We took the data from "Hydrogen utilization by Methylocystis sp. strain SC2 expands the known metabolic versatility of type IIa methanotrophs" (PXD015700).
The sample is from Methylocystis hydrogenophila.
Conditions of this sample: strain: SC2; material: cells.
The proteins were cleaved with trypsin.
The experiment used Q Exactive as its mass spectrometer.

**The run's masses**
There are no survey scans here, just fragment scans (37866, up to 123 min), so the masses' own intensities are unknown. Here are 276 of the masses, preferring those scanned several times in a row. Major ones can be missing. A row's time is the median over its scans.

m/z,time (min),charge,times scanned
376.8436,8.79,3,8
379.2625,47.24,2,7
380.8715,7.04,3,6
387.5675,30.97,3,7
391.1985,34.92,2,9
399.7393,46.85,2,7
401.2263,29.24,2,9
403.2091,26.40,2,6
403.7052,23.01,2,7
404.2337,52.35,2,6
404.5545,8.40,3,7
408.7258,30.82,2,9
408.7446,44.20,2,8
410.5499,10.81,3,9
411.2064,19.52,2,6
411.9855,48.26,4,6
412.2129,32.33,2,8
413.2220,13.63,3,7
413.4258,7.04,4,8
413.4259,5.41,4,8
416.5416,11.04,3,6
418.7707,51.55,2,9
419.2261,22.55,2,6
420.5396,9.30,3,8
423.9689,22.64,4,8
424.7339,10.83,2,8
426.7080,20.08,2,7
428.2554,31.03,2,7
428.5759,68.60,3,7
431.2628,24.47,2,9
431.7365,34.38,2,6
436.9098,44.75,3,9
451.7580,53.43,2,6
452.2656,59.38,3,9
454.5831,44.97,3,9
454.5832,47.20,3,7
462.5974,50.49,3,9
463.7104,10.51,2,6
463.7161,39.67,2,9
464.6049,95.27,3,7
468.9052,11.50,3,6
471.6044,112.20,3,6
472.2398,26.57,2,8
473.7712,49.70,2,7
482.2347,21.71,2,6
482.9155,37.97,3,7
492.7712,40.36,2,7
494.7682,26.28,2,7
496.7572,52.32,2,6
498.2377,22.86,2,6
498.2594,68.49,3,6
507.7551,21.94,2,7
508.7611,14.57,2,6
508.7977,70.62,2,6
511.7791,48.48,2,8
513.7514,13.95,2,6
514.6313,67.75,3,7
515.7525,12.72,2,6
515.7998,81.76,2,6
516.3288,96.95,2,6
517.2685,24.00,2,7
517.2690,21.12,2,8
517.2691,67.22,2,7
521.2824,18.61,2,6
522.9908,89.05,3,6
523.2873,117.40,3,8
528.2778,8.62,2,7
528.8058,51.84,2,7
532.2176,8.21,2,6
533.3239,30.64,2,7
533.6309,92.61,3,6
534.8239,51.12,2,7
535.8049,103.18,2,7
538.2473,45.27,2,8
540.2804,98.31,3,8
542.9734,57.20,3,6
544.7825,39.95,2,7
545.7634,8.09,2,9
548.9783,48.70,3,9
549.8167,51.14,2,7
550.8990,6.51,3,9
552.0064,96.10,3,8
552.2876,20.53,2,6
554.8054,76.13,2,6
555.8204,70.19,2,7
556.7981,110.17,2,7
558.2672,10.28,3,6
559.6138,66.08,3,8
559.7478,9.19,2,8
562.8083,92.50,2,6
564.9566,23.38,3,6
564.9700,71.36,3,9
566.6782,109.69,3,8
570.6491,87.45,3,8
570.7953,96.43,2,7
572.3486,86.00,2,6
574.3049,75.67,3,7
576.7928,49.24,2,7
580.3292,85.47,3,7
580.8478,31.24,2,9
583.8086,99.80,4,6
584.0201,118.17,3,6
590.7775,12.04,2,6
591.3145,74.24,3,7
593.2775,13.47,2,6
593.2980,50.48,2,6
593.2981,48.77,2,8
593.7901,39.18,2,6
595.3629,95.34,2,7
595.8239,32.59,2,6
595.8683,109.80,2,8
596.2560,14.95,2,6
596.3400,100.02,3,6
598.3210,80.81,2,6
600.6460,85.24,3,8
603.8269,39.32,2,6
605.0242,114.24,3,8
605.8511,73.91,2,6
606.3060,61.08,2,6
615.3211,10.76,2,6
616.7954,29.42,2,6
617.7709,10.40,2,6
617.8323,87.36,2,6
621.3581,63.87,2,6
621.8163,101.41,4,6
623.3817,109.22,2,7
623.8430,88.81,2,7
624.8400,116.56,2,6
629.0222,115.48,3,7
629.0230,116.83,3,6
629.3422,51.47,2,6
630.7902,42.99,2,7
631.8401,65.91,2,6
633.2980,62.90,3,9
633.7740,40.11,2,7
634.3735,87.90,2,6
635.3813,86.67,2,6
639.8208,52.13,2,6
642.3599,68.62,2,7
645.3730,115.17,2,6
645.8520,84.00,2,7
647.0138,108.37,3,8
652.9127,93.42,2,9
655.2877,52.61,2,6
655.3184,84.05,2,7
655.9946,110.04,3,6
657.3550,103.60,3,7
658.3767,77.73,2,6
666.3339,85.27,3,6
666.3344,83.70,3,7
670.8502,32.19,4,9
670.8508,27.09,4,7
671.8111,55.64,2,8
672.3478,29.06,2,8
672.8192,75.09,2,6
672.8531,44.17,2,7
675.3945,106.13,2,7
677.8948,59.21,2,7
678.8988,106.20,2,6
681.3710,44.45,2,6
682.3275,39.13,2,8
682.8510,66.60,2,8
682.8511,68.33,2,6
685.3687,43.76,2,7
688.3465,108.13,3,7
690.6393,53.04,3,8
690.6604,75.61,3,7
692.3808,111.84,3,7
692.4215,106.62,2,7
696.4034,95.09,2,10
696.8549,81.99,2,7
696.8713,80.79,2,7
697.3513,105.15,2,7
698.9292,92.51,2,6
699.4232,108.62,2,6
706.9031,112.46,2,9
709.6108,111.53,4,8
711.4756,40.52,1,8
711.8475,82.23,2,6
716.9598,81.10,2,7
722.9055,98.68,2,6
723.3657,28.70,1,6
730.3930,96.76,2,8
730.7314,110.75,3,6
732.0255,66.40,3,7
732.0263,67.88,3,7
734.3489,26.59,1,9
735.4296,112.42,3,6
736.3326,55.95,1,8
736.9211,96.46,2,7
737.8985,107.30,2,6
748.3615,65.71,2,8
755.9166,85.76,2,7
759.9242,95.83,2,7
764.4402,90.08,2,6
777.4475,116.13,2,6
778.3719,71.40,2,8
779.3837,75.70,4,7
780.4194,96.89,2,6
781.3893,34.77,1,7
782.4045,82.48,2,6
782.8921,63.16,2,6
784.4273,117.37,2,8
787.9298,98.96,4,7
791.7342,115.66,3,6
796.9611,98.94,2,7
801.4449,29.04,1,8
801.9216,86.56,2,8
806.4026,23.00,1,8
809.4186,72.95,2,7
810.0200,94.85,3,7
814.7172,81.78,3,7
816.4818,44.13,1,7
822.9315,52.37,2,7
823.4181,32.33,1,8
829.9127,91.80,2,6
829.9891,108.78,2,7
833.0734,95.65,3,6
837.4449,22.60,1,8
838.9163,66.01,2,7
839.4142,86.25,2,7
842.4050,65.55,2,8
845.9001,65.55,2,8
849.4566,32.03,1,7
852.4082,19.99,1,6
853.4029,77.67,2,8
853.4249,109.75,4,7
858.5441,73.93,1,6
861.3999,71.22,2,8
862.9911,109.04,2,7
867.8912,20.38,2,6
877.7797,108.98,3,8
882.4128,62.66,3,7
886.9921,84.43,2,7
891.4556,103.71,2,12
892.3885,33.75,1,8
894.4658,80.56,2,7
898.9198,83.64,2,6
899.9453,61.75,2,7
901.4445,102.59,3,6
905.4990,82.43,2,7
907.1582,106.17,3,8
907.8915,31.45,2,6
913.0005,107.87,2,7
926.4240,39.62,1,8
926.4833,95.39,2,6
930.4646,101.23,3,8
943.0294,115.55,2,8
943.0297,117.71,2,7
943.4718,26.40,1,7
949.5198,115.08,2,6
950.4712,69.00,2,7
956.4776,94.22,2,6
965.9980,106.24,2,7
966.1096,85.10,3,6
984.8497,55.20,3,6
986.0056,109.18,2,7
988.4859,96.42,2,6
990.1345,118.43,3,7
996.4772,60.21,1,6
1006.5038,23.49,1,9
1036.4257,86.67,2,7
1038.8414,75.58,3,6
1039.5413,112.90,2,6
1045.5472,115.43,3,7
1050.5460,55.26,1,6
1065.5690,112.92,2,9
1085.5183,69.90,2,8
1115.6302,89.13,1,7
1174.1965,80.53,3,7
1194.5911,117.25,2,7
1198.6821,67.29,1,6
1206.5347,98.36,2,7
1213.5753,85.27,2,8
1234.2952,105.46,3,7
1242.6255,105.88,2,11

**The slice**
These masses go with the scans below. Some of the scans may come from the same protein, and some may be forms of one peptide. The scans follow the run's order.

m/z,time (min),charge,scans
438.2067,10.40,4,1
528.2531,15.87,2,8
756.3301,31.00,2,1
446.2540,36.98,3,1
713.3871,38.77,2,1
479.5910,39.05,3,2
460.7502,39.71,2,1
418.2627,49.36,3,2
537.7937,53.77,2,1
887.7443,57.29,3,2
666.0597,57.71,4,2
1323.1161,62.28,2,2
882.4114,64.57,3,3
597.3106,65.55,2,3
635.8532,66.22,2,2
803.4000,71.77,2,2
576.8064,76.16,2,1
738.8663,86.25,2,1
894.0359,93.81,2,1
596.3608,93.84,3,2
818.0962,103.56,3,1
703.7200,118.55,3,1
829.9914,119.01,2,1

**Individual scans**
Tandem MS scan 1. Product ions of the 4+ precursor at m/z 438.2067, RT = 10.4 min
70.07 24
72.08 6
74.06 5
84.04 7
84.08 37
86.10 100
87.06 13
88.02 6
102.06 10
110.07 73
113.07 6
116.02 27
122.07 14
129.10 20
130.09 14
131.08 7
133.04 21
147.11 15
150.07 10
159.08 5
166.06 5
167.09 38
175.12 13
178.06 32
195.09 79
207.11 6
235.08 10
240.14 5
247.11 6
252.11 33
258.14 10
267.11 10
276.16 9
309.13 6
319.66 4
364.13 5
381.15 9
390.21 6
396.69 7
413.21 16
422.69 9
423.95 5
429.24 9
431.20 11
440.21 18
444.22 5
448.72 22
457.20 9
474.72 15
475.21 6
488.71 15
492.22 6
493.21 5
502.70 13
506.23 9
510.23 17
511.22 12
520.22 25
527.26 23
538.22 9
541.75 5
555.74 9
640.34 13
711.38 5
Peptide call: GHGTERPGSC(+57.02)ALNHEK [very high]
Fragment matches: 147.11 y1 +K, 74.06 y1²⁺, 276.16 y2 +E, 413.21 y3 +H, 207.11 y3²⁺, 527.26 y4 +N, 640.34 y5 +L, 711.38 y6 +A, 423.95 y15⁴⁺, 195.09 b2 +GH, 252.11 b3 +G, 319.66 b6²⁺ +TER, 396.69 b8²⁺ +PG, 440.21 b9²⁺ +S, 520.22 b10²⁺ +C(+57.02), 555.74 b11²⁺ +A, 492.22 b14³⁺ +LNH, 129.10 y1-H2O, 130.09 y1-NH3, 258.14 y2-H2O, 510.23 y4-NH3, 431.20 b9-H2O²⁺, 511.22 b10-H2O²⁺, 167.09 a2, 131.08 int(GT-CO), 159.08 int(GT), 267.11 int(HE), 381.15 int(NHE), 444.22 int(GTER), 70.07 imm P, 84.04 imm E-H2O, 84.08 imm K-NH3, 86.10 imm L/I, 87.06 imm N, 102.06 imm E, 110.07 imm H, 133.04 imm C(cam)

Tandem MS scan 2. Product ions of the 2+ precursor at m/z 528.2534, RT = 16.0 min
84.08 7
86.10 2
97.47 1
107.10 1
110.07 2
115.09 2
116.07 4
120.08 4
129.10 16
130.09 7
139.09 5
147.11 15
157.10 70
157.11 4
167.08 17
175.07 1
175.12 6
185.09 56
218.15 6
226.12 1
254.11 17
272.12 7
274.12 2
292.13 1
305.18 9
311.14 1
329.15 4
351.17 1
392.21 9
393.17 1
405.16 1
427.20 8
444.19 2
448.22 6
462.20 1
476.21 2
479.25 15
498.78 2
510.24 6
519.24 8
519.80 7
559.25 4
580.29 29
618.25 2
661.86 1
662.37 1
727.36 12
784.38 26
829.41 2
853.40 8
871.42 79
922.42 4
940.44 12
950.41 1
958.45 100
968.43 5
Peptide call: none found

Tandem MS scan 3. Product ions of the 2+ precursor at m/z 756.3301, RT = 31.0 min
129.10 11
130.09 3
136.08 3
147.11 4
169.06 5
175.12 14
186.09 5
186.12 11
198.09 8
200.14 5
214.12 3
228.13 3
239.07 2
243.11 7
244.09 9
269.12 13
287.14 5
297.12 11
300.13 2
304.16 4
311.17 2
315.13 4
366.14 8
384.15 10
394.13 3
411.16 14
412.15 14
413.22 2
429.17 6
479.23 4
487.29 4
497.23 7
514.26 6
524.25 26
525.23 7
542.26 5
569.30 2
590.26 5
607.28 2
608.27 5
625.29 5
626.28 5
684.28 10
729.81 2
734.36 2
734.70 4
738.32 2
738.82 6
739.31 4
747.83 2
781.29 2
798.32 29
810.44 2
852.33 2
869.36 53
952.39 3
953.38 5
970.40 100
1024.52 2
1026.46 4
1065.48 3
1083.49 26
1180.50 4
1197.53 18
Peptide call: no reliable match

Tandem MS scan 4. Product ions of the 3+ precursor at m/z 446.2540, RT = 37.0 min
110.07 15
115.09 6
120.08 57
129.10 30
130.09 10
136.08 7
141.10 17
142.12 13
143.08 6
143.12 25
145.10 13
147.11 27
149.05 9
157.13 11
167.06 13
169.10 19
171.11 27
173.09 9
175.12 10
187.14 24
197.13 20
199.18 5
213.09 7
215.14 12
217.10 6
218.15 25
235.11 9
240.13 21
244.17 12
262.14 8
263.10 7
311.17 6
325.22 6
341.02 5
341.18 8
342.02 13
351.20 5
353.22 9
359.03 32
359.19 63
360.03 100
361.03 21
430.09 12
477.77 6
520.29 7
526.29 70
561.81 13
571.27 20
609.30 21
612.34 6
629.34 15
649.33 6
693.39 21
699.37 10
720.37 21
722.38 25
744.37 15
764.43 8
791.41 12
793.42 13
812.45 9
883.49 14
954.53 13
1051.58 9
Peptide call: ITAPAAVK(+14.02)PDPDK [low]; ITAPAAVKPD(+14.02)PDK [very low]
Positional isomers that this scan does not fully resolve.
Fragment matches (first sequence): 147.11 y1 +K, 262.14 y2 +D, 359.19 y3 +P, 571.27 y5 +PD, 812.45 y7 +VK(+14.02), 883.49 y8 +A, 954.53 y9 +A, 477.77 y9²⁺, 1051.58 y10 +P, 526.29 y10²⁺, 351.20 y10³⁺, 561.81 y11²⁺ +A, 612.34 y12²⁺ +T, 215.14 b2 +IT, 129.10 y1-H2O, 130.09 y1-NH3, 341.18 y3-H2O, 197.13 b2-H2O, 187.14 a2, 240.13 int(APA), 311.17 int(APAA)

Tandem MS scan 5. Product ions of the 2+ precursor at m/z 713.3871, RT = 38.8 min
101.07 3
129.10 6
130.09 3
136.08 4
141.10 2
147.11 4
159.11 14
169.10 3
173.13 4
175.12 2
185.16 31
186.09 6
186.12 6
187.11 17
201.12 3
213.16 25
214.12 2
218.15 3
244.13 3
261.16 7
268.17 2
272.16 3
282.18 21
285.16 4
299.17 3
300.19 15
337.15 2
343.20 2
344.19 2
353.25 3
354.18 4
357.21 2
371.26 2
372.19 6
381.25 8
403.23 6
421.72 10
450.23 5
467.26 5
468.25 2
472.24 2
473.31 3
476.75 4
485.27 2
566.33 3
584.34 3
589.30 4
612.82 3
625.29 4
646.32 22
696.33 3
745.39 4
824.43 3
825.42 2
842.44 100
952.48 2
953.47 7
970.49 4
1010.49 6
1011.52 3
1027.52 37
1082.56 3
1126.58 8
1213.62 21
Peptide call: LVSVGQPVGGEGQAK [very high]
Fragment matches: 147.11 y1 +K, 218.15 y2 +A, 403.23 y4 +GQ, 589.30 y6 +GE, 646.32 y7 +G, 745.39 y8 +V, 842.44 y9 +P, 421.72 y9²⁺, 970.49 y10 +Q, 1027.52 y11 +G, 1126.58 y12 +V, 1213.62 y13 +S, 213.16 b2 +LV, 300.19 b3 +S, 584.34 b6 +VGQ, 129.10 y1-H2O, 130.09 y1-NH3, 201.12 y2-NH3, 824.43 y9-H2O, 825.42 y9-NH3, 952.48 y10-H2O, 953.47 y10-NH3, 476.75 y10-H2O²⁺, 1010.49 y11-NH3, 282.18 b3-H2O, 381.25 b4-H2O, 566.33 b6-H2O, 185.16 a2, 159.11 int(VS-CO), 169.10 int(VS-H2O), 186.09 int(GQ), 187.11 int(VS), 214.12 int(VGG), 244.13 int(SVG), 285.16 int(VGQ), 343.20 int(VSVG), 372.19 int(SVGQ), 101.07 imm Q

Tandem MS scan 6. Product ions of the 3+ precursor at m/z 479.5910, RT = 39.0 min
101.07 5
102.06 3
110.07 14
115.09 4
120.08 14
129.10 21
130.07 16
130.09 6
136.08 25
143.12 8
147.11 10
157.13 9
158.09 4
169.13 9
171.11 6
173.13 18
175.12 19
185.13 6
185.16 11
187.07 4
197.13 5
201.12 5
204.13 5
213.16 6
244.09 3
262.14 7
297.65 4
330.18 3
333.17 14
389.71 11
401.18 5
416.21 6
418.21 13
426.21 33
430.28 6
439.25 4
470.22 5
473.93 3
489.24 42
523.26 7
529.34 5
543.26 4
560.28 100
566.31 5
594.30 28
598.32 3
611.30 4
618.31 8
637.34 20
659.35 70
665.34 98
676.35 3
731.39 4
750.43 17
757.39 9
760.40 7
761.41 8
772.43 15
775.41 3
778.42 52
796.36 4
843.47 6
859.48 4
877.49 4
Peptide call: RPGDPAAIVAANER [very high]
Fragment matches: 175.12 y1 +R, 418.21 y3 +NE, 489.24 y4 +A, 560.28 y5 +A, 659.35 y6 +V, 330.18 y6²⁺, 772.43 y7 +I, 843.47 y8 +A, 426.21 b4, 523.26 b5 +P, 262.14 b5²⁺, 594.30 b6 +A, 297.65 b6²⁺, 665.34 b7 +A, 333.17 b7²⁺, 778.42 b8 +I, 389.71 b8²⁺, 877.49 b9 +V, 439.25 b9²⁺, 158.09 y1-NH3, 401.18 y3-NH3, 543.26 y5-NH3, 760.40 b8-H2O, 859.48 b9-H2O, 566.31 a6, 637.34 a7, 750.43 a8, 143.12 int(VA-CO), 157.13 int(AI-CO), 171.11 int(VA), 185.13 int(AI), 185.16 int(IV-CO), 213.16 int(IV), 244.09 int(NE), 102.06 imm E

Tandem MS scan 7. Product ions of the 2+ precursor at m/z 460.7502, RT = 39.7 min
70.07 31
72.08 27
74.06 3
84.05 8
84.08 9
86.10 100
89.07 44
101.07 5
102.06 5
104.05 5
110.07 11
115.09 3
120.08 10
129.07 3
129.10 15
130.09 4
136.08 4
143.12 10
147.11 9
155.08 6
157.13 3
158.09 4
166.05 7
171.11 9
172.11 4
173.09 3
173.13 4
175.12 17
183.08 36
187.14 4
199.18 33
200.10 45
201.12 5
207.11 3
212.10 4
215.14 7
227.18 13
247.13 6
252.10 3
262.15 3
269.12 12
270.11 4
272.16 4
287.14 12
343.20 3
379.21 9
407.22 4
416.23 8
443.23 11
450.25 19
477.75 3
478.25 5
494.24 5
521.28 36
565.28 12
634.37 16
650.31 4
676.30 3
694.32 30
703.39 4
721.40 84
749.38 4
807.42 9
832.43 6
Peptide call: AQSLAAGFR [very high]
Fragment matches: 175.12 y1 +R, 379.21 y3 +GF, 450.25 y4 +A, 521.28 y5 +A, 634.37 y6 +L, 721.40 y7 +S, 200.10 b2 +AQ, 287.14 b3 +S, 158.09 y1-NH3, 703.39 y7-H2O, 832.43 y8-NH3, 416.23 y8-H2O²⁺, 183.08 b2-NH3, 269.12 b3-H2O, 270.11 b3-NH3, 172.11 a2, 129.07 int(AG), 173.13 int(SL-CO), 201.12 int(SL), 272.16 int(SLA), 343.20 int(SLAA), 84.05 imm Q-NH3, 86.10 imm L/I, 101.07 imm Q, 120.08 imm F

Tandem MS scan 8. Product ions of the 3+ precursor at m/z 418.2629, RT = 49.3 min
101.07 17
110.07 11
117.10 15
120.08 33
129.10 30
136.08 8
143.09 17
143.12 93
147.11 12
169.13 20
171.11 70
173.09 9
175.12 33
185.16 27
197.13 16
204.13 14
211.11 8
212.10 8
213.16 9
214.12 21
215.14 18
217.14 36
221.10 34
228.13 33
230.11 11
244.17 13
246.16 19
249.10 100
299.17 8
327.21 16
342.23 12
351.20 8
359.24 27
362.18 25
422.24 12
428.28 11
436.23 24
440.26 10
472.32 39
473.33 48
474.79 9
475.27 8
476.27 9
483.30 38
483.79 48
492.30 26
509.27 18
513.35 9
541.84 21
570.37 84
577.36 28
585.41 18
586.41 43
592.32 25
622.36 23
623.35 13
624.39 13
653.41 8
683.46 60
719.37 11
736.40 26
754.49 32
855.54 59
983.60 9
Peptide call: VAVQTALGLRPK [very high]
Fragment matches: 147.11 y1 +K, 244.17 y2 +P, 513.35 y4 +LR, 570.37 y5 +G, 683.46 y6 +L, 342.23 y6²⁺, 754.49 y7 +A, 855.54 y8 +T, 428.28 y8²⁺, 983.60 y9 +Q, 492.30 y9²⁺, 541.84 y10²⁺ +V, 577.36 y11²⁺ +A, 171.11 b2 +VA, 129.10 y1-H2O, 483.30 y9-H2O²⁺, 483.79 y9-NH3²⁺, 143.12 a2, 299.17 int(AVQ), 101.07 imm Q

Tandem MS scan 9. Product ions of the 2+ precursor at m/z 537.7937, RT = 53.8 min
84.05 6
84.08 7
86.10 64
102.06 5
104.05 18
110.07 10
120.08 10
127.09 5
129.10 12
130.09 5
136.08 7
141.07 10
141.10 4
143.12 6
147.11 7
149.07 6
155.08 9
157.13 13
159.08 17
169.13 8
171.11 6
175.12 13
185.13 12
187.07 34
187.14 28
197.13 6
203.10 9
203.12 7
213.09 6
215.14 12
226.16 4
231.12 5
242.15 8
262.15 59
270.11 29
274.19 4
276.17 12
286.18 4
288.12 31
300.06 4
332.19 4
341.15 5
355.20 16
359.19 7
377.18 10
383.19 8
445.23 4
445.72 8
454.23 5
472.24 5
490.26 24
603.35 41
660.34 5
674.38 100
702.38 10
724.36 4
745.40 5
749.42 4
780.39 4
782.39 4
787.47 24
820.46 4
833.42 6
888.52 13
Peptide call: GETIAIIDSR [very high]
Fragment matches: 175.12 y1 +R, 262.15 y2 +S, 377.18 y3 +D, 490.26 y4 +I, 603.35 y5 +I, 674.38 y6 +A, 787.47 y7 +I, 888.52 y8 +T, 187.07 b2 +GE, 288.12 b3 +T, 472.24 b5 +IA, 270.11 b3-H2O, 383.19 b4-H2O, 454.23 b5-H2O, 159.08 a2, 157.13 int(IA-CO), 185.13 int(IA), 187.14 int(TI-CO), 197.13 int(TI-H2O), 215.14 int(TI), 286.18 int(TIA), 84.05 imm E-H2O, 86.10 imm L/I, 102.06 imm E
Probably co-isolated: AGLMGLAEGQK/2 at m/z 537.78, with 147.11 y1, 242.15 b3, 332.19 y3, 702.38 y7, 833.42 y8

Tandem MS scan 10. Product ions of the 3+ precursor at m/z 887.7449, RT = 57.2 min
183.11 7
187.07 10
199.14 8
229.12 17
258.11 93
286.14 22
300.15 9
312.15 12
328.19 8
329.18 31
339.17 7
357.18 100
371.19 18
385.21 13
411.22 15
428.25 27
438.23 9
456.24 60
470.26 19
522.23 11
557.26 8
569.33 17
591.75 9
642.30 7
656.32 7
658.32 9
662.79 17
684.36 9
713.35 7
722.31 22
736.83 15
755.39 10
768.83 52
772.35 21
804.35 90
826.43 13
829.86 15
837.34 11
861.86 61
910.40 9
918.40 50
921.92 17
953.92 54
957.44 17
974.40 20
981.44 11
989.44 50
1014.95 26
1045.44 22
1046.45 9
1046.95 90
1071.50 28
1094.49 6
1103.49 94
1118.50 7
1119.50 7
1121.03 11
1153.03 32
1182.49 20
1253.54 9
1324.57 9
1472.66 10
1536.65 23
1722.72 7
Peptide call: AGEVVIDAAIDAPDAAHAHDAEAM(+15.99)ER [very high]
Fragment matches: 522.23 y4, 722.31 y6 +AE, 837.34 y7 +D, 974.40 y8 +H, 1045.44 y9 +A, 1182.49 y10 +H, 591.75 y10²⁺, 1253.54 y11 +A, 1324.57 y12 +A, 662.79 y12²⁺, 1536.65 y14 +PD, 768.83 y14²⁺, 804.35 y15²⁺ +A, 1722.72 y16 +D, 861.86 y16²⁺, 918.40 y17²⁺ +I, 953.92 y18²⁺ +A, 989.44 y19²⁺ +A, 1046.95 y20²⁺ +D, 1103.49 y21²⁺ +I, 1153.03 y22²⁺ +V, 258.11 b3 +AGE, 357.18 b4 +V, 456.24 b5 +V, 569.33 b6 +I, 684.36 b7 +D, 755.39 b8 +A, 826.43 b9 +A, 658.32 y6-CH4SO, 910.40 y8-CH4SO, 981.44 y9-CH4SO, 1118.50 y10-CH4SO, 1472.66 y14-CH4SO, 736.83 y14-CH4SO²⁺, 772.35 y15-CH4SO²⁺, 829.86 y16-CH4SO²⁺, 921.92 y18-CH4SO²⁺, 957.44 y19-CH4SO²⁺, 1014.95 y20-CH4SO²⁺, 1071.50 y21-CH4SO²⁺, 1094.49 y21-H2O²⁺, 1121.03 y22-CH4SO²⁺, 339.17 b4-H2O, 438.23 b5-H2O, 329.18 a4, 428.25 a5, 187.07 int(GE), 199.14 int(VV), 229.12 int(EV), 286.14 int(GEV), 300.15 int(IDA), 328.19 int(EVV), 371.19 int(IDAA), 385.21 int(GEVV), 1119.50 y10-CH4SO isotope

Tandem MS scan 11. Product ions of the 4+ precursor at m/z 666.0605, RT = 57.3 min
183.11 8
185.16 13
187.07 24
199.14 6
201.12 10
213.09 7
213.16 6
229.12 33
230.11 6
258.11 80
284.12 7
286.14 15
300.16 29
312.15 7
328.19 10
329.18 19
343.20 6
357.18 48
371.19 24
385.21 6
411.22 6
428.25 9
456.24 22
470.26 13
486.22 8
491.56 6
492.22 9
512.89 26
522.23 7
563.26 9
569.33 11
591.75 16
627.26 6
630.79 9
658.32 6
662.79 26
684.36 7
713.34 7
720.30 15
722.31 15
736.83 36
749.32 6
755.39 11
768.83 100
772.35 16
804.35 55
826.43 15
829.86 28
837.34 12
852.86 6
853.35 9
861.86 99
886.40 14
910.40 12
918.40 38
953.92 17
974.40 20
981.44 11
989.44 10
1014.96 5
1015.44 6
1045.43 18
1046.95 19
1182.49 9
Same neutral mass as scan 10, at another charge and at about the same time. Shared peaks include scan 10's y12²⁺, y14²⁺, y15²⁺, y16²⁺, y17²⁺, y18²⁺, y19²⁺ and y20²⁺.
Peptide call: AGEVVIDAAIDAPDAAHAHDAEAM(+15.99)ER [very high]
Fragment matches: 522.23 y4, 722.31 y6 +AE, 837.34 y7 +D, 974.40 y8 +H, 1045.43 y9 +A, 1182.49 y10 +H, 591.75 y10²⁺, 627.26 y11²⁺ +A, 662.79 y12²⁺ +A, 720.30 y13²⁺ +D, 768.83 y14²⁺ +P, 512.89 y14³⁺, 804.35 y15²⁺ +A, 861.86 y16²⁺ +D, 918.40 y17²⁺ +I, 953.92 y18²⁺ +A, 989.44 y19²⁺ +A, 1046.95 y20²⁺ +D, 258.11 b3 +AGE, 357.18 b4 +V, 456.24 b5 +V, 569.33 b6 +I, 684.36 b7 +D, 755.39 b8 +A, 826.43 b9 +A, 658.32 y6-CH4SO, 910.40 y8-CH4SO, 981.44 y9-CH4SO, 630.79 y12-CH4SO²⁺, 736.83 y14-CH4SO²⁺, 772.35 y15-CH4SO²⁺, 829.86 y16-CH4SO²⁺, 852.86 y16-H2O²⁺, 853.35 y16-NH3²⁺, 886.40 y17-CH4SO²⁺, 1014.96 y20-CH4SO²⁺, 230.11 a3, 329.18 a4, 185.16 int(VI-CO), 187.07 int(GE), 199.14 int(VV), 201.12 int(EV-CO), 213.09 int(PD), 213.16 int(VI), 229.12 int(EV), 284.12 int(DAP), 286.14 int(GEV), 300.16 int(IDA), 328.19 int(EVV), 371.19 int(IDAA), 385.21 int(GEVV), 492.22 int(PDAAH), 563.26 int(PDAAHA)

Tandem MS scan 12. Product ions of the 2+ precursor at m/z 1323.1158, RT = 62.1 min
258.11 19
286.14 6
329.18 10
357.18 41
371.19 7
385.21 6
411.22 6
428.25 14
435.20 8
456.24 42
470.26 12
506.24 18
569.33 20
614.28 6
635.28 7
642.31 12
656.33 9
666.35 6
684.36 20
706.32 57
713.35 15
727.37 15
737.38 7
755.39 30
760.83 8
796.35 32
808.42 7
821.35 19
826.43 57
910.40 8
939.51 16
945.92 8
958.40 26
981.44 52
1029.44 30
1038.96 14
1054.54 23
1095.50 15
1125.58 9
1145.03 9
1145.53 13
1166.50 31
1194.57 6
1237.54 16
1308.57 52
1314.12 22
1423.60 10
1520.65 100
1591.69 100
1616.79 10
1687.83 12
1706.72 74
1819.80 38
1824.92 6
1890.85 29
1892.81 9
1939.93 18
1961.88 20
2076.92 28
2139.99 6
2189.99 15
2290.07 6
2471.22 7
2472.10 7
Compared with scan 10, this peptide measures about 16.00 Da lighter. The peaks in common include scan 10's b3, b4, b5, b6, b7, b8 and b9. Shifted by that mass: scan 10's y4 to 506.24, y6 to 706.32, y7 to 821.35, y8 to 958.40, y9 to 1029.44.
Peptide call: AGEVVIDAAIDAPDAAHAHDAEAMER [very high]
Fragment matches: 435.20 y3 +MER, 506.24 y4 +A, 635.28 y5 +E, 706.32 y6 +A, 821.35 y7 +D, 958.40 y8 +H, 1029.44 y9 +A, 1166.50 y10 +H, 1237.54 y11 +A, 1308.57 y12 +A, 1423.60 y13 +D, 1520.65 y14 +P, 760.83 y14²⁺, 1591.69 y15 +A, 796.35 y15²⁺, 1706.72 y16 +D, 1819.80 y17 +I, 910.40 y17²⁺, 1890.85 y18 +A, 945.92 y18²⁺, 1961.88 y19 +A, 981.44 y19²⁺, 2076.92 y20 +D, 1038.96 y20²⁺, 2189.99 y21 +I, 1095.50 y21²⁺, 1145.03 y22²⁺ +V, 1194.57 y23²⁺ +V, 258.11 b3 +AGE, 357.18 b4 +V, 456.24 b5 +V, 569.33 b6 +I, 684.36 b7 +D, 755.39 b8 +A, 826.43 b9 +A, 939.51 b10 +I, 1054.54 b11 +D, 1125.58 b12 +A, 1616.79 b17, 1687.83 b18 +A, 1939.93 b20 +HD, 2139.99 b22 +AE, 666.35 b7-H2O, 737.38 b8-H2O, 808.42 b9-H2O, 329.18 a4, 428.25 a5, 1314.12 precursor-H2O²⁺, 286.14 int(GEV), 371.19 int(IDAA), 385.21 int(GEVV), 1145.53 y22²⁺ isotope

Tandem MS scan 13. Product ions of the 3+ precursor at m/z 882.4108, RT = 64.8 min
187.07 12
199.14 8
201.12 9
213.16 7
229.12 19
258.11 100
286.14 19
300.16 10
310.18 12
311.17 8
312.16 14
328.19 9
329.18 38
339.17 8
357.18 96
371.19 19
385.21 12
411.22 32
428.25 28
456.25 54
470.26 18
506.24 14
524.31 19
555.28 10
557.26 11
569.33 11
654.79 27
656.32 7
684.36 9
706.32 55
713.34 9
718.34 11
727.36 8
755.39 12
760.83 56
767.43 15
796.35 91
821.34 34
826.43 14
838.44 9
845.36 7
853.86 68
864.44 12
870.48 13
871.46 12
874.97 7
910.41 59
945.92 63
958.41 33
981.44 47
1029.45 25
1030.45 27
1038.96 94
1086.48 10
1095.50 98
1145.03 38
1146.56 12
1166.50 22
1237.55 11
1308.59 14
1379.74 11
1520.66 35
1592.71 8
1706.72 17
Same neutral mass as scan 12, at another charge, but 3 min later. Shared peaks include that scan's y15²⁺, y16, y17²⁺, y18²⁺, y19²⁺, y20²⁺, y21²⁺ and y22²⁺.
Peptide call: AGEVVIDAAIDAPDAAHAHDAEAMER [very high]
Fragment matches: 506.24 y4, 706.32 y6 +AE, 821.34 y7 +D, 958.41 y8 +H, 1029.45 y9 +A, 1166.50 y10 +H, 1237.55 y11 +A, 654.79 y12²⁺ +A, 1520.66 y14 +PD, 760.83 y14²⁺, 796.35 y15²⁺ +A, 1706.72 y16 +D, 853.86 y16²⁺, 910.41 y17²⁺ +I, 945.92 y18²⁺ +A, 981.44 y19²⁺ +A, 1038.96 y20²⁺ +D, 1095.50 y21²⁺ +I, 1145.03 y22²⁺ +V, 258.11 b3 +AGE, 357.18 b4 +V, 456.25 b5 +V, 569.33 b6 +I, 684.36 b7 +D, 755.39 b8 +A, 826.43 b9 +A, 845.36 y16-NH3²⁺, 1030.45 y20-NH3²⁺, 339.17 b4-H2O, 329.18 a4, 428.25 a5, 187.07 int(GE), 199.14 int(VV), 201.12 int(EV-CO), 213.16 int(VI), 229.12 int(EV), 286.14 int(GEV), 300.16 int(IDA), 310.18 int(EVV-H2O), 328.19 int(EVV), 371.19 int(IDAA), 385.21 int(GEVV)

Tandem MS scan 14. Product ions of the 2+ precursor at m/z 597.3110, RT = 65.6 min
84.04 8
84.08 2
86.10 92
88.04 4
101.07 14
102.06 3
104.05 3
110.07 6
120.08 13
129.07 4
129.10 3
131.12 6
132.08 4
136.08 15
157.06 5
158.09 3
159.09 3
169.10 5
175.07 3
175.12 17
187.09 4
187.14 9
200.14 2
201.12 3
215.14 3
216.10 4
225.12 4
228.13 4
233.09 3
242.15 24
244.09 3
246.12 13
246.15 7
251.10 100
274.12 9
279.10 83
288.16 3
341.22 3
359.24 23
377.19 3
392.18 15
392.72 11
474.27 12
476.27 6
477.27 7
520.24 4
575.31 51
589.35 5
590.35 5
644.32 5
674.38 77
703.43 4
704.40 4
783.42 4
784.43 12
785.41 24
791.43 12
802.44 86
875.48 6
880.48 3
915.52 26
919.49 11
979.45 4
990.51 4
Peptide call: DYIQVTDLAR [very high]
Fragment matches: 175.12 y1 +R, 246.15 y2 +A, 359.24 y3 +L, 474.27 y4 +D, 575.31 y5 +T, 288.16 y5²⁺, 674.38 y6 +V, 802.44 y7 +Q, 915.52 y8 +I, 279.10 b2 +DY, 392.18 b3 +I, 520.24 b4 +Q, 158.09 y1-NH3, 784.43 y7-H2O, 785.41 y7-NH3, 392.72 y7-H2O²⁺, 88.04 a1, 251.10 a2, 200.14 int(QV-CO), 201.12 int(VT), 228.13 int(QV), 242.15 int(IQ), 341.22 int(IQV), 84.04 imm Q-NH3, 86.10 imm L/I, 101.07 imm Q, 136.08 imm Y

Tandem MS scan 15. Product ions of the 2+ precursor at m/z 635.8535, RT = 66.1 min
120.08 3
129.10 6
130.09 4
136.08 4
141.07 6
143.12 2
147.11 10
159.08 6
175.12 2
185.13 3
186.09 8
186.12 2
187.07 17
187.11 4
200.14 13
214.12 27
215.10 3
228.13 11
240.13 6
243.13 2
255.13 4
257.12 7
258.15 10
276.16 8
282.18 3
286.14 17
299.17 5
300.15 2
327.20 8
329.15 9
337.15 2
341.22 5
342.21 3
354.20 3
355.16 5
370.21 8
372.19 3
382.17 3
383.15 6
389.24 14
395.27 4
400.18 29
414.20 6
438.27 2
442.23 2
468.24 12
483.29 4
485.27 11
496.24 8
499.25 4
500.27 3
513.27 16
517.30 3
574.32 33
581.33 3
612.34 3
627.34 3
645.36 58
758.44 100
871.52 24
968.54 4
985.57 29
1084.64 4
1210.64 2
Peptide call: unassigned

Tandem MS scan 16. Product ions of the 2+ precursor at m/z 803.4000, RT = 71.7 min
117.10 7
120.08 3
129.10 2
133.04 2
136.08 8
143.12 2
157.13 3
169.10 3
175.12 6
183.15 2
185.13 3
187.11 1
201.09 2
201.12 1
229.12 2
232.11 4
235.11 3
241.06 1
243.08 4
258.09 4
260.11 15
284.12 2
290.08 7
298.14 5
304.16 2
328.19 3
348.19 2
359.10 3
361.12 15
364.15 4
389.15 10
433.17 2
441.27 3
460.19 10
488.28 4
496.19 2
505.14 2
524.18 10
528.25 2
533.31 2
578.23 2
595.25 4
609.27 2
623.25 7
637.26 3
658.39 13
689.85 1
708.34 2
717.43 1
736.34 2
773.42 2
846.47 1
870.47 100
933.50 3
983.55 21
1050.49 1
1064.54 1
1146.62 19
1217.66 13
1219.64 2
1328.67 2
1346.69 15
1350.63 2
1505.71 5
Peptide call: VC(+57.02)EAYIPDAVAIER [very high]
Fragment matches: 175.12 y1 +R, 304.16 y2 +E, 488.28 y4 +AI, 658.39 y6 +AV, 773.42 y7 +D, 870.47 y8 +P, 983.55 y9 +I, 1146.62 y10 +Y, 1217.66 y11 +A, 1346.69 y12 +E, 260.11 b2 +VC(+57.02), 389.15 b3 +E, 460.19 b4 +A, 623.25 b5 +Y, 736.34 b6 +I, 1328.67 y12-H2O, 232.11 a2, 595.25 a5, 708.34 a6, 157.13 int(AI-CO), 185.13 int(AI), 201.09 int(EA), 235.11 int(AY), 284.12 int(PDA), 290.08 int(C(+57.02)E), 348.19 int(AYI), 361.12 int(C(+57.02)EA), 364.15 int(EAY), 524.18 int(C(+57.02)EAY), 133.04 imm C(cam), 136.08 imm Y

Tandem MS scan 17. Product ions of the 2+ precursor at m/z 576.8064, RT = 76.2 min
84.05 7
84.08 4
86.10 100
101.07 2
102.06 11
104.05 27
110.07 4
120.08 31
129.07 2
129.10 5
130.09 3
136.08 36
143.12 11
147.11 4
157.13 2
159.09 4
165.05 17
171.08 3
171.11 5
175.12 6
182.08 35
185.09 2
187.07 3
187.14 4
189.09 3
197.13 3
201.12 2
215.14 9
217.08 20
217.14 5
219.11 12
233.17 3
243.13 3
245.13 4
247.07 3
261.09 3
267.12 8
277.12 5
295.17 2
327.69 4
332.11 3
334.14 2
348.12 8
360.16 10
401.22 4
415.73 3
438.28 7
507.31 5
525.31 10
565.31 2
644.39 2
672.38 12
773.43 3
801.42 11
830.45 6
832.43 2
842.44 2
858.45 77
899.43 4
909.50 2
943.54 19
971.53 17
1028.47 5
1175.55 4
Peptide call: RAPISFEGIY [very high]
Fragment matches: 182.08 y1 +Y, 295.17 y2 +I, 438.28 b4, 525.31 b5 +S, 672.38 b6 +F, 801.42 b7 +E, 401.22 b7²⁺, 858.45 b8 +G, 971.53 b9 +I, 507.31 b5-H2O, 327.69 b6-H2O²⁺, 644.39 a6, 773.43 a7, 830.45 a8, 943.54 a9, 143.12 int(GI-CO), 171.11 int(GI), 187.07 int(EG), 201.12 int(IS), 277.12 int(FE), 334.14 int(FEG), 84.05 imm E-H2O, 86.10 imm L/I, 102.06 imm E, 120.08 imm F, 136.08 imm Y

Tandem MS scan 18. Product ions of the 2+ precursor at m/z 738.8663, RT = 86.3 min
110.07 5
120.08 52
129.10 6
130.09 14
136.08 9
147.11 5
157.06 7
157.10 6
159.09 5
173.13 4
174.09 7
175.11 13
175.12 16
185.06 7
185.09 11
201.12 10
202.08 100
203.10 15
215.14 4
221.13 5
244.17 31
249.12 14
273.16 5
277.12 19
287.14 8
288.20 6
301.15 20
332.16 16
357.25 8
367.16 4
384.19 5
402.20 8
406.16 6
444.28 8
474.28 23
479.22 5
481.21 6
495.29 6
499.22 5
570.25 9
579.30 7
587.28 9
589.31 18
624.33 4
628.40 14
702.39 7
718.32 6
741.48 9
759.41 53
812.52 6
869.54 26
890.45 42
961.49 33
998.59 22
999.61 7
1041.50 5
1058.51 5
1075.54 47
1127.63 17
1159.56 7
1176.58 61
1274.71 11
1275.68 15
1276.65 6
Peptide call: SNVTNAMGIDWLR [very high]
Fragment matches: 175.12 y1 +R, 288.20 y2 +L, 474.28 y3 +W, 589.31 y4 +D, 702.39 y5 +I, 759.41 y6 +G, 890.45 y7 +M, 961.49 y8 +A, 1075.54 y9 +N, 1176.58 y10 +T, 202.08 b2 +SN, 301.15 b3 +V, 402.20 b4 +T, 587.28 b6 +NA, 718.32 b7 +M, 1058.51 y9-NH3, 1159.56 y10-NH3, 185.06 b2-NH3, 384.19 b4-H2O, 499.22 b5-NH3, 570.25 b6-NH3, 174.09 a2, 273.16 a3, 173.13 int(VT-CO), 201.12 int(VT), 287.14 int(TNA), 159.09 imm W
Probably co-isolated: TTFEEGALALSLPK/2 at m/z 738.90, with 147.11 y1, 203.10 b2, 244.17 y2, 357.25 y3, 444.28 y4, 479.22 b4, 628.40 y6, 741.48 y7, 812.52 y8, 869.54 y9, 998.59 y10, 1127.63 y11, 1274.71 y12

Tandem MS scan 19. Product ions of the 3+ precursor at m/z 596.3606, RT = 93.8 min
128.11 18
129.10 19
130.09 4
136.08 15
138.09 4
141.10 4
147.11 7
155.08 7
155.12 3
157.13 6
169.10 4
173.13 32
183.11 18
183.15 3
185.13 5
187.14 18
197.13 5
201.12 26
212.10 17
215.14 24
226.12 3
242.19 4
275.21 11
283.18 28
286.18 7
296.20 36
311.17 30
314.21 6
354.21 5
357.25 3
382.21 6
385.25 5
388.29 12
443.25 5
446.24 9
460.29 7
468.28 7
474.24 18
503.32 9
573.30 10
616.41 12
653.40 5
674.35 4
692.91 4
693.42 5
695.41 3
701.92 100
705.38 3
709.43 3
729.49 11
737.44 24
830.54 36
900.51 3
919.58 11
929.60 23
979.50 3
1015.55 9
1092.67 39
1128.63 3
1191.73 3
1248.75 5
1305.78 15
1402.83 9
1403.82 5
Peptide call: VTLAPGGVYVTLLDIKK [very high]
Fragment matches: 147.11 y1 +K, 275.21 y2 +K, 388.29 y3 +I, 503.32 y4 +D, 616.41 y5 +L, 729.49 y6 +L, 830.54 y7 +T, 929.60 y8 +V, 1092.67 y9 +Y, 1191.73 y10 +V, 1248.75 y11 +G, 1305.78 y12 +G, 653.40 y12²⁺, 1402.83 y13 +P, 701.92 y13²⁺, 737.44 y14²⁺ +A, 201.12 b2 +VT, 314.21 b3 +L, 385.25 b4 +A, 695.41 b8, 129.10 y1-H2O, 130.09 y1-NH3, 692.91 y13-H2O²⁺, 183.11 b2-H2O, 296.20 b3-H2O, 173.13 a2, 357.25 a4, 141.10 int(AP-CO), 155.08 int(PG), 157.13 int(LA-CO), 169.10 int(AP), 185.13 int(LA), 187.14 int(TL-CO), 197.13 int(TL-H2O), 212.10 int(PGG), 215.14 int(TL), 226.12 int(APG), 242.19 int(IK), 286.18 int(TLA), 311.17 int(PGGV), 443.25 int(TLLD), 474.24 int(PGGVY), 573.30 int(PGGVYV), 136.08 imm Y, 693.42 y13-H2O²⁺ isotope

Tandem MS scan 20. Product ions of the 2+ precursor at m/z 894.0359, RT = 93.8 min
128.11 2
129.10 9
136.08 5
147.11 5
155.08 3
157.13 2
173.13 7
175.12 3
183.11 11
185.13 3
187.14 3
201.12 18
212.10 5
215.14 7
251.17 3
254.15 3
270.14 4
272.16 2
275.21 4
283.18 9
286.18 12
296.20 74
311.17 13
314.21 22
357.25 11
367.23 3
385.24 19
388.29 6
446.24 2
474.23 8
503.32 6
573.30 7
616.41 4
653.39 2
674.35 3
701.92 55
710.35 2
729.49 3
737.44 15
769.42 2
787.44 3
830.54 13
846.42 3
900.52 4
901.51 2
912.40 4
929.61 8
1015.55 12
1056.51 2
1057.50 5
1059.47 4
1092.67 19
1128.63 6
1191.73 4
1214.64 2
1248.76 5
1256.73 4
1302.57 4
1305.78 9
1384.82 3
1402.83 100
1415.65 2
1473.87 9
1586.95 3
Same neutral mass as scan 19, in a different charge state and at about the same time. Recurring here: scan 19's y9, y10, y11, y12, y12²⁺, y13, y13²⁺ and y14²⁺.
Peptide call: VTLAPGGVYVTLLDIKK [very high]
Fragment matches: 147.11 y1 +K, 275.21 y2 +K, 388.29 y3 +I, 503.32 y4 +D, 616.41 y5 +L, 729.49 y6 +L, 830.54 y7 +T, 929.61 y8 +V, 1092.67 y9 +Y, 1191.73 y10 +V, 1248.76 y11 +G, 1305.78 y12 +G, 653.39 y12²⁺, 1402.83 y13 +P, 701.92 y13²⁺, 1473.87 y14 +A, 737.44 y14²⁺, 1586.95 y15 +L, 201.12 b2 +VT, 314.21 b3 +L, 385.24 b4 +A, 129.10 y1-H2O, 1384.82 y13-H2O, 183.11 b2-H2O, 296.20 b3-H2O, 367.23 b4-H2O, 173.13 a2, 357.25 a4, 155.08 int(PG), 157.13 int(LA-CO), 185.13 int(LA), 187.14 int(TL-CO), 212.10 int(PGG), 215.14 int(TL), 286.18 int(TLA), 311.17 int(PGGV), 474.23 int(PGGVY), 573.30 int(PGGVYV), 136.08 imm Y

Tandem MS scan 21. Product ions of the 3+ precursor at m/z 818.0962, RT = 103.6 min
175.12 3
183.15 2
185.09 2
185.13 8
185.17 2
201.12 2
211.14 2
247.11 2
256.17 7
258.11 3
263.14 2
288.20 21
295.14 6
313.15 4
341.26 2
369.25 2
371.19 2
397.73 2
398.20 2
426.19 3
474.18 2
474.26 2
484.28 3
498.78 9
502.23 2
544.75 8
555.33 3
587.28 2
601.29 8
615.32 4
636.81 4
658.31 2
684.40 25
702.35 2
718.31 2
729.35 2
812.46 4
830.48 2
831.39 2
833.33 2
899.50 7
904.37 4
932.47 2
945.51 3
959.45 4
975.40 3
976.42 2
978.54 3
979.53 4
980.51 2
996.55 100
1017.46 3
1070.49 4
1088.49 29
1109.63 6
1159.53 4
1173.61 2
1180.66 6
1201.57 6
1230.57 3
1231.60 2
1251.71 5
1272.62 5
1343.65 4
Peptide call: LAALDMSEQEIAALPSQPIADLR [very high]
Fragment matches: 175.12 y1 +R, 288.20 y2 +L, 474.26 y4 +AD, 684.40 y6 +PI, 812.46 y7 +Q, 899.50 y8 +S, 996.55 y9 +P, 498.78 y9²⁺, 1109.63 y10 +L, 1180.66 y11 +A, 1251.71 y12 +A, 185.13 b2 +LA, 256.17 b3 +A, 369.25 b4 +L, 484.28 b5 +D, 615.32 b6 +M, 702.35 b7 +S, 831.39 b8 +E, 959.45 b9 +Q, 1088.49 b10 +E, 1201.57 b11 +I, 1272.62 b12 +A, 1343.65 b13 +A, 397.73 y7-H2O²⁺, 978.54 y9-H2O, 979.53 y9-NH3, 1070.49 b10-H2O, 341.26 a4, 183.15 int(LP-CO), 185.09 int(PS), 211.14 int(LP), 258.11 int(EQ), 295.14 int(PSQ-H2O), 313.15 int(PSQ), 371.19 int(QEI), 474.18 int(SEQE)

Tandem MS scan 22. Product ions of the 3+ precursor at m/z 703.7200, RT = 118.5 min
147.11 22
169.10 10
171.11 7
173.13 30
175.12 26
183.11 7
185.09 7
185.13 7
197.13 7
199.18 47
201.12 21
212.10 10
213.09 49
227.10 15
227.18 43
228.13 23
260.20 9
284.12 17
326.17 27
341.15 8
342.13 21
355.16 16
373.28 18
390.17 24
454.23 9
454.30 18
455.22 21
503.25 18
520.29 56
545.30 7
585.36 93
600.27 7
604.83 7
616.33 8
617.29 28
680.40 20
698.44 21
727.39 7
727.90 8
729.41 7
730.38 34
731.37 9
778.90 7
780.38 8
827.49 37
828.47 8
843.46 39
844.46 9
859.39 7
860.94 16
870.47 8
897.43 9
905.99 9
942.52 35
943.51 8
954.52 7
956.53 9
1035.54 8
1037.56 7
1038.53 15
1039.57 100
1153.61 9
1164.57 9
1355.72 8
Peptide call: LLINPEYINPDELPDILK [very high]
Fragment matches: 147.11 y1 +K, 260.20 y2 +L, 373.28 y3 +I, 585.36 y5 +PD, 698.44 y6 +L, 827.49 y7 +E, 942.52 y8 +D, 1039.57 y9 +P, 520.29 y9²⁺, 1153.61 y10 +N, 227.18 b2 +LL, 454.30 b4 +IN, 680.40 b6 +PE, 843.46 b7 +Y, 956.53 b8 +I, 199.18 a2, 185.09 int(PD-CO), 212.10 int(NP), 213.09 int(PD), 227.10 int(PE), 228.13 int(IN), 326.17 int(LPD), 341.15 int(NPE), 342.13 int(PDE), 390.17 int(PEY), 454.23 int(INPE), 455.22 int(PDEL), 503.25 int(PEYI), 617.29 int(PEYIN)

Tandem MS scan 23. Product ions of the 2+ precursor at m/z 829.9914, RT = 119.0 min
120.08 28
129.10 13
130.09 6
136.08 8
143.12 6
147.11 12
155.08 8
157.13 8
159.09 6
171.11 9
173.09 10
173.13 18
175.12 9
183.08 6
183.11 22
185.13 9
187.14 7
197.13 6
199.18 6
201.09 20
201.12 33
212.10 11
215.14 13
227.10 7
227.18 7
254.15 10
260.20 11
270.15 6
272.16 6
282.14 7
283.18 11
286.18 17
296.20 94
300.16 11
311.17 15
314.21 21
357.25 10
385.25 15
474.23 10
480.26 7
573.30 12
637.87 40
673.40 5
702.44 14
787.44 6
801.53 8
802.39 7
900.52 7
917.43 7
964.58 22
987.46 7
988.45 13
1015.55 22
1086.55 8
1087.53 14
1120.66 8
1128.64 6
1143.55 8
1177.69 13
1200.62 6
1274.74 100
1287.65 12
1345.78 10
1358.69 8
Against scan 20, this peptide measures about 128.09 Da lighter. The peaks in common include that scan's b2, b3, b4 and y1. Shifted by that mass: that scan's y3 to 260.20 (y2 here), y7 to 702.44 (y6 here), y9 to 964.58 (y8 here), y11 to 1120.66 (y10 here), y12 to 1177.69 (y11 here).
Peptide call: VTLAPGGVYVTLLDIK [very high]
Fragment matches: 147.11 y1 +K, 260.20 y2 +I, 702.44 y6, 964.58 y8 +YV, 1120.66 y10 +GV, 1177.69 y11 +G, 1274.74 y12 +P, 637.87 y12²⁺, 1345.78 y13 +A, 201.12 b2 +VT, 314.21 b3 +L, 385.25 b4 +A, 129.10 y1-H2O, 130.09 y1-NH3, 183.11 b2-H2O, 296.20 b3-H2O, 173.13 a2, 357.25 a4, 155.08 int(PG), 157.13 int(LA-CO), 185.13 int(LA), 187.14 int(TL-CO), 197.13 int(TL-H2O), 199.18 int(LL-CO), 212.10 int(PGG), 215.14 int(TL), 227.18 int(LL), 286.18 int(TLA), 311.17 int(PGGV), 474.23 int(PGGVY), 573.30 int(PGGVYV), 136.08 imm Y

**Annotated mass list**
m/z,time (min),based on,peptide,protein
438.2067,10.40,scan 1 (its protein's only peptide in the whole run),GHGTERPGSC(+57.02)ALNHEK,msrB (rests on one peptide)
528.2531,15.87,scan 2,unknown,-
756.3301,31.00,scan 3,unknown,-
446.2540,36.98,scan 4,ITAPAAVK(+14.02)PDPDK (uncertain),"Efflux RND transporter periplasmic adaptor subunit (A0ABX6EII6), if the peptide is right"
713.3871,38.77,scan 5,LVSVGQPVGGEGQAK,Efflux RND transporter periplasmic adaptor subunit (A0ABX6EII6)
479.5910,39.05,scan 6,RPGDPAAIVAANER,galE
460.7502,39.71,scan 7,AQSLAAGFR,Amidinotransferase (A0A3G8M5H4)
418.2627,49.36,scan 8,VAVQTALGLRPK,galE
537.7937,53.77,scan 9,GETIAIIDSR,Efflux RND transporter periplasmic adaptor subunit (A0ABX6EII6)
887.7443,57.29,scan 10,AGEVVIDAAIDAPDAAHAHDAEAM(+15.99)ER,Copper chaperone PCu(A)C (A0ABX6EN09)
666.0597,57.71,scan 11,AGEVVIDAAIDAPDAAHAHDAEAM(+15.99)ER,Copper chaperone PCu(A)C (A0ABX6EN09)
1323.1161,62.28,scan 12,AGEVVIDAAIDAPDAAHAHDAEAMER,Copper chaperone PCu(A)C (A0ABX6EN09)
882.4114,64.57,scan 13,AGEVVIDAAIDAPDAAHAHDAEAMER,Copper chaperone PCu(A)C (A0ABX6EN09)
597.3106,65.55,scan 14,DYIQVTDLAR,a variant or close relative of galE
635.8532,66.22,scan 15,unknown,-
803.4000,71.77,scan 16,VC(+57.02)EAYIPDAVAIER,Cysteine rich repeat-containing protein (A0A3G8M9F0)
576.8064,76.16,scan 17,RAPISFEGIY,Class I SAM-dependent methyltransferase (A0A3G8M5B9)
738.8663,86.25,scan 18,SNVTNAMGIDWLR,Amidinotransferase (A0A3G8M5H4)
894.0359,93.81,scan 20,VTLAPGGVYVTLLDIKK,Copper chaperone PCu(A)C (A0ABX6EN09)
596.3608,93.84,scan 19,VTLAPGGVYVTLLDIKK,Copper chaperone PCu(A)C (A0ABX6EN09)
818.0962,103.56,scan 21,LAALDMSEQEIAALPSQPIADLR,Efflux RND transporter periplasmic adaptor subunit (A0ABX6EII6)
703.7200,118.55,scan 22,LLINPEYINPDELPDILK,Amidinotransferase (A0A3G8M5H4)
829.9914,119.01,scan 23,VTLAPGGVYVTLLDIK,Copper chaperone PCu(A)C (A0ABX6EN09)

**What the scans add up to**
- Scans 5, 9 and 21: 3 peptides of Efflux RND transporter periplasmic adaptor subunit (F7D13_09160, A0ABX6EII6, Methylocystis rosea). These scans cover residues 115-124, 185-207 and 223-237 of its 399 residues. Scan 4 may belong here too.
- Scans 6, 8 and 14: 3 peptides of UDP-glucose 4-epimerase (galE, A0ABX6ELG7, Methylocystis rosea) or of its close relatives.
- Scans 7, 18 and 22: 3 peptides of Amidinotransferase (EHO51_11005, A0A3G8M5H4, Methylocystis rosea). These scans cover residues 57-65, 215-227 and 261-278 of its 370 residues.
- Scans 10, 11, 12, 13, 19, 20 and 23: 3 peptides of Copper chaperone PCu(A)C (F7D13_15355, A0ABX6EN09, Methylocystis rosea). These scans cover residues 106-122 and 139-164 of its 192 residues.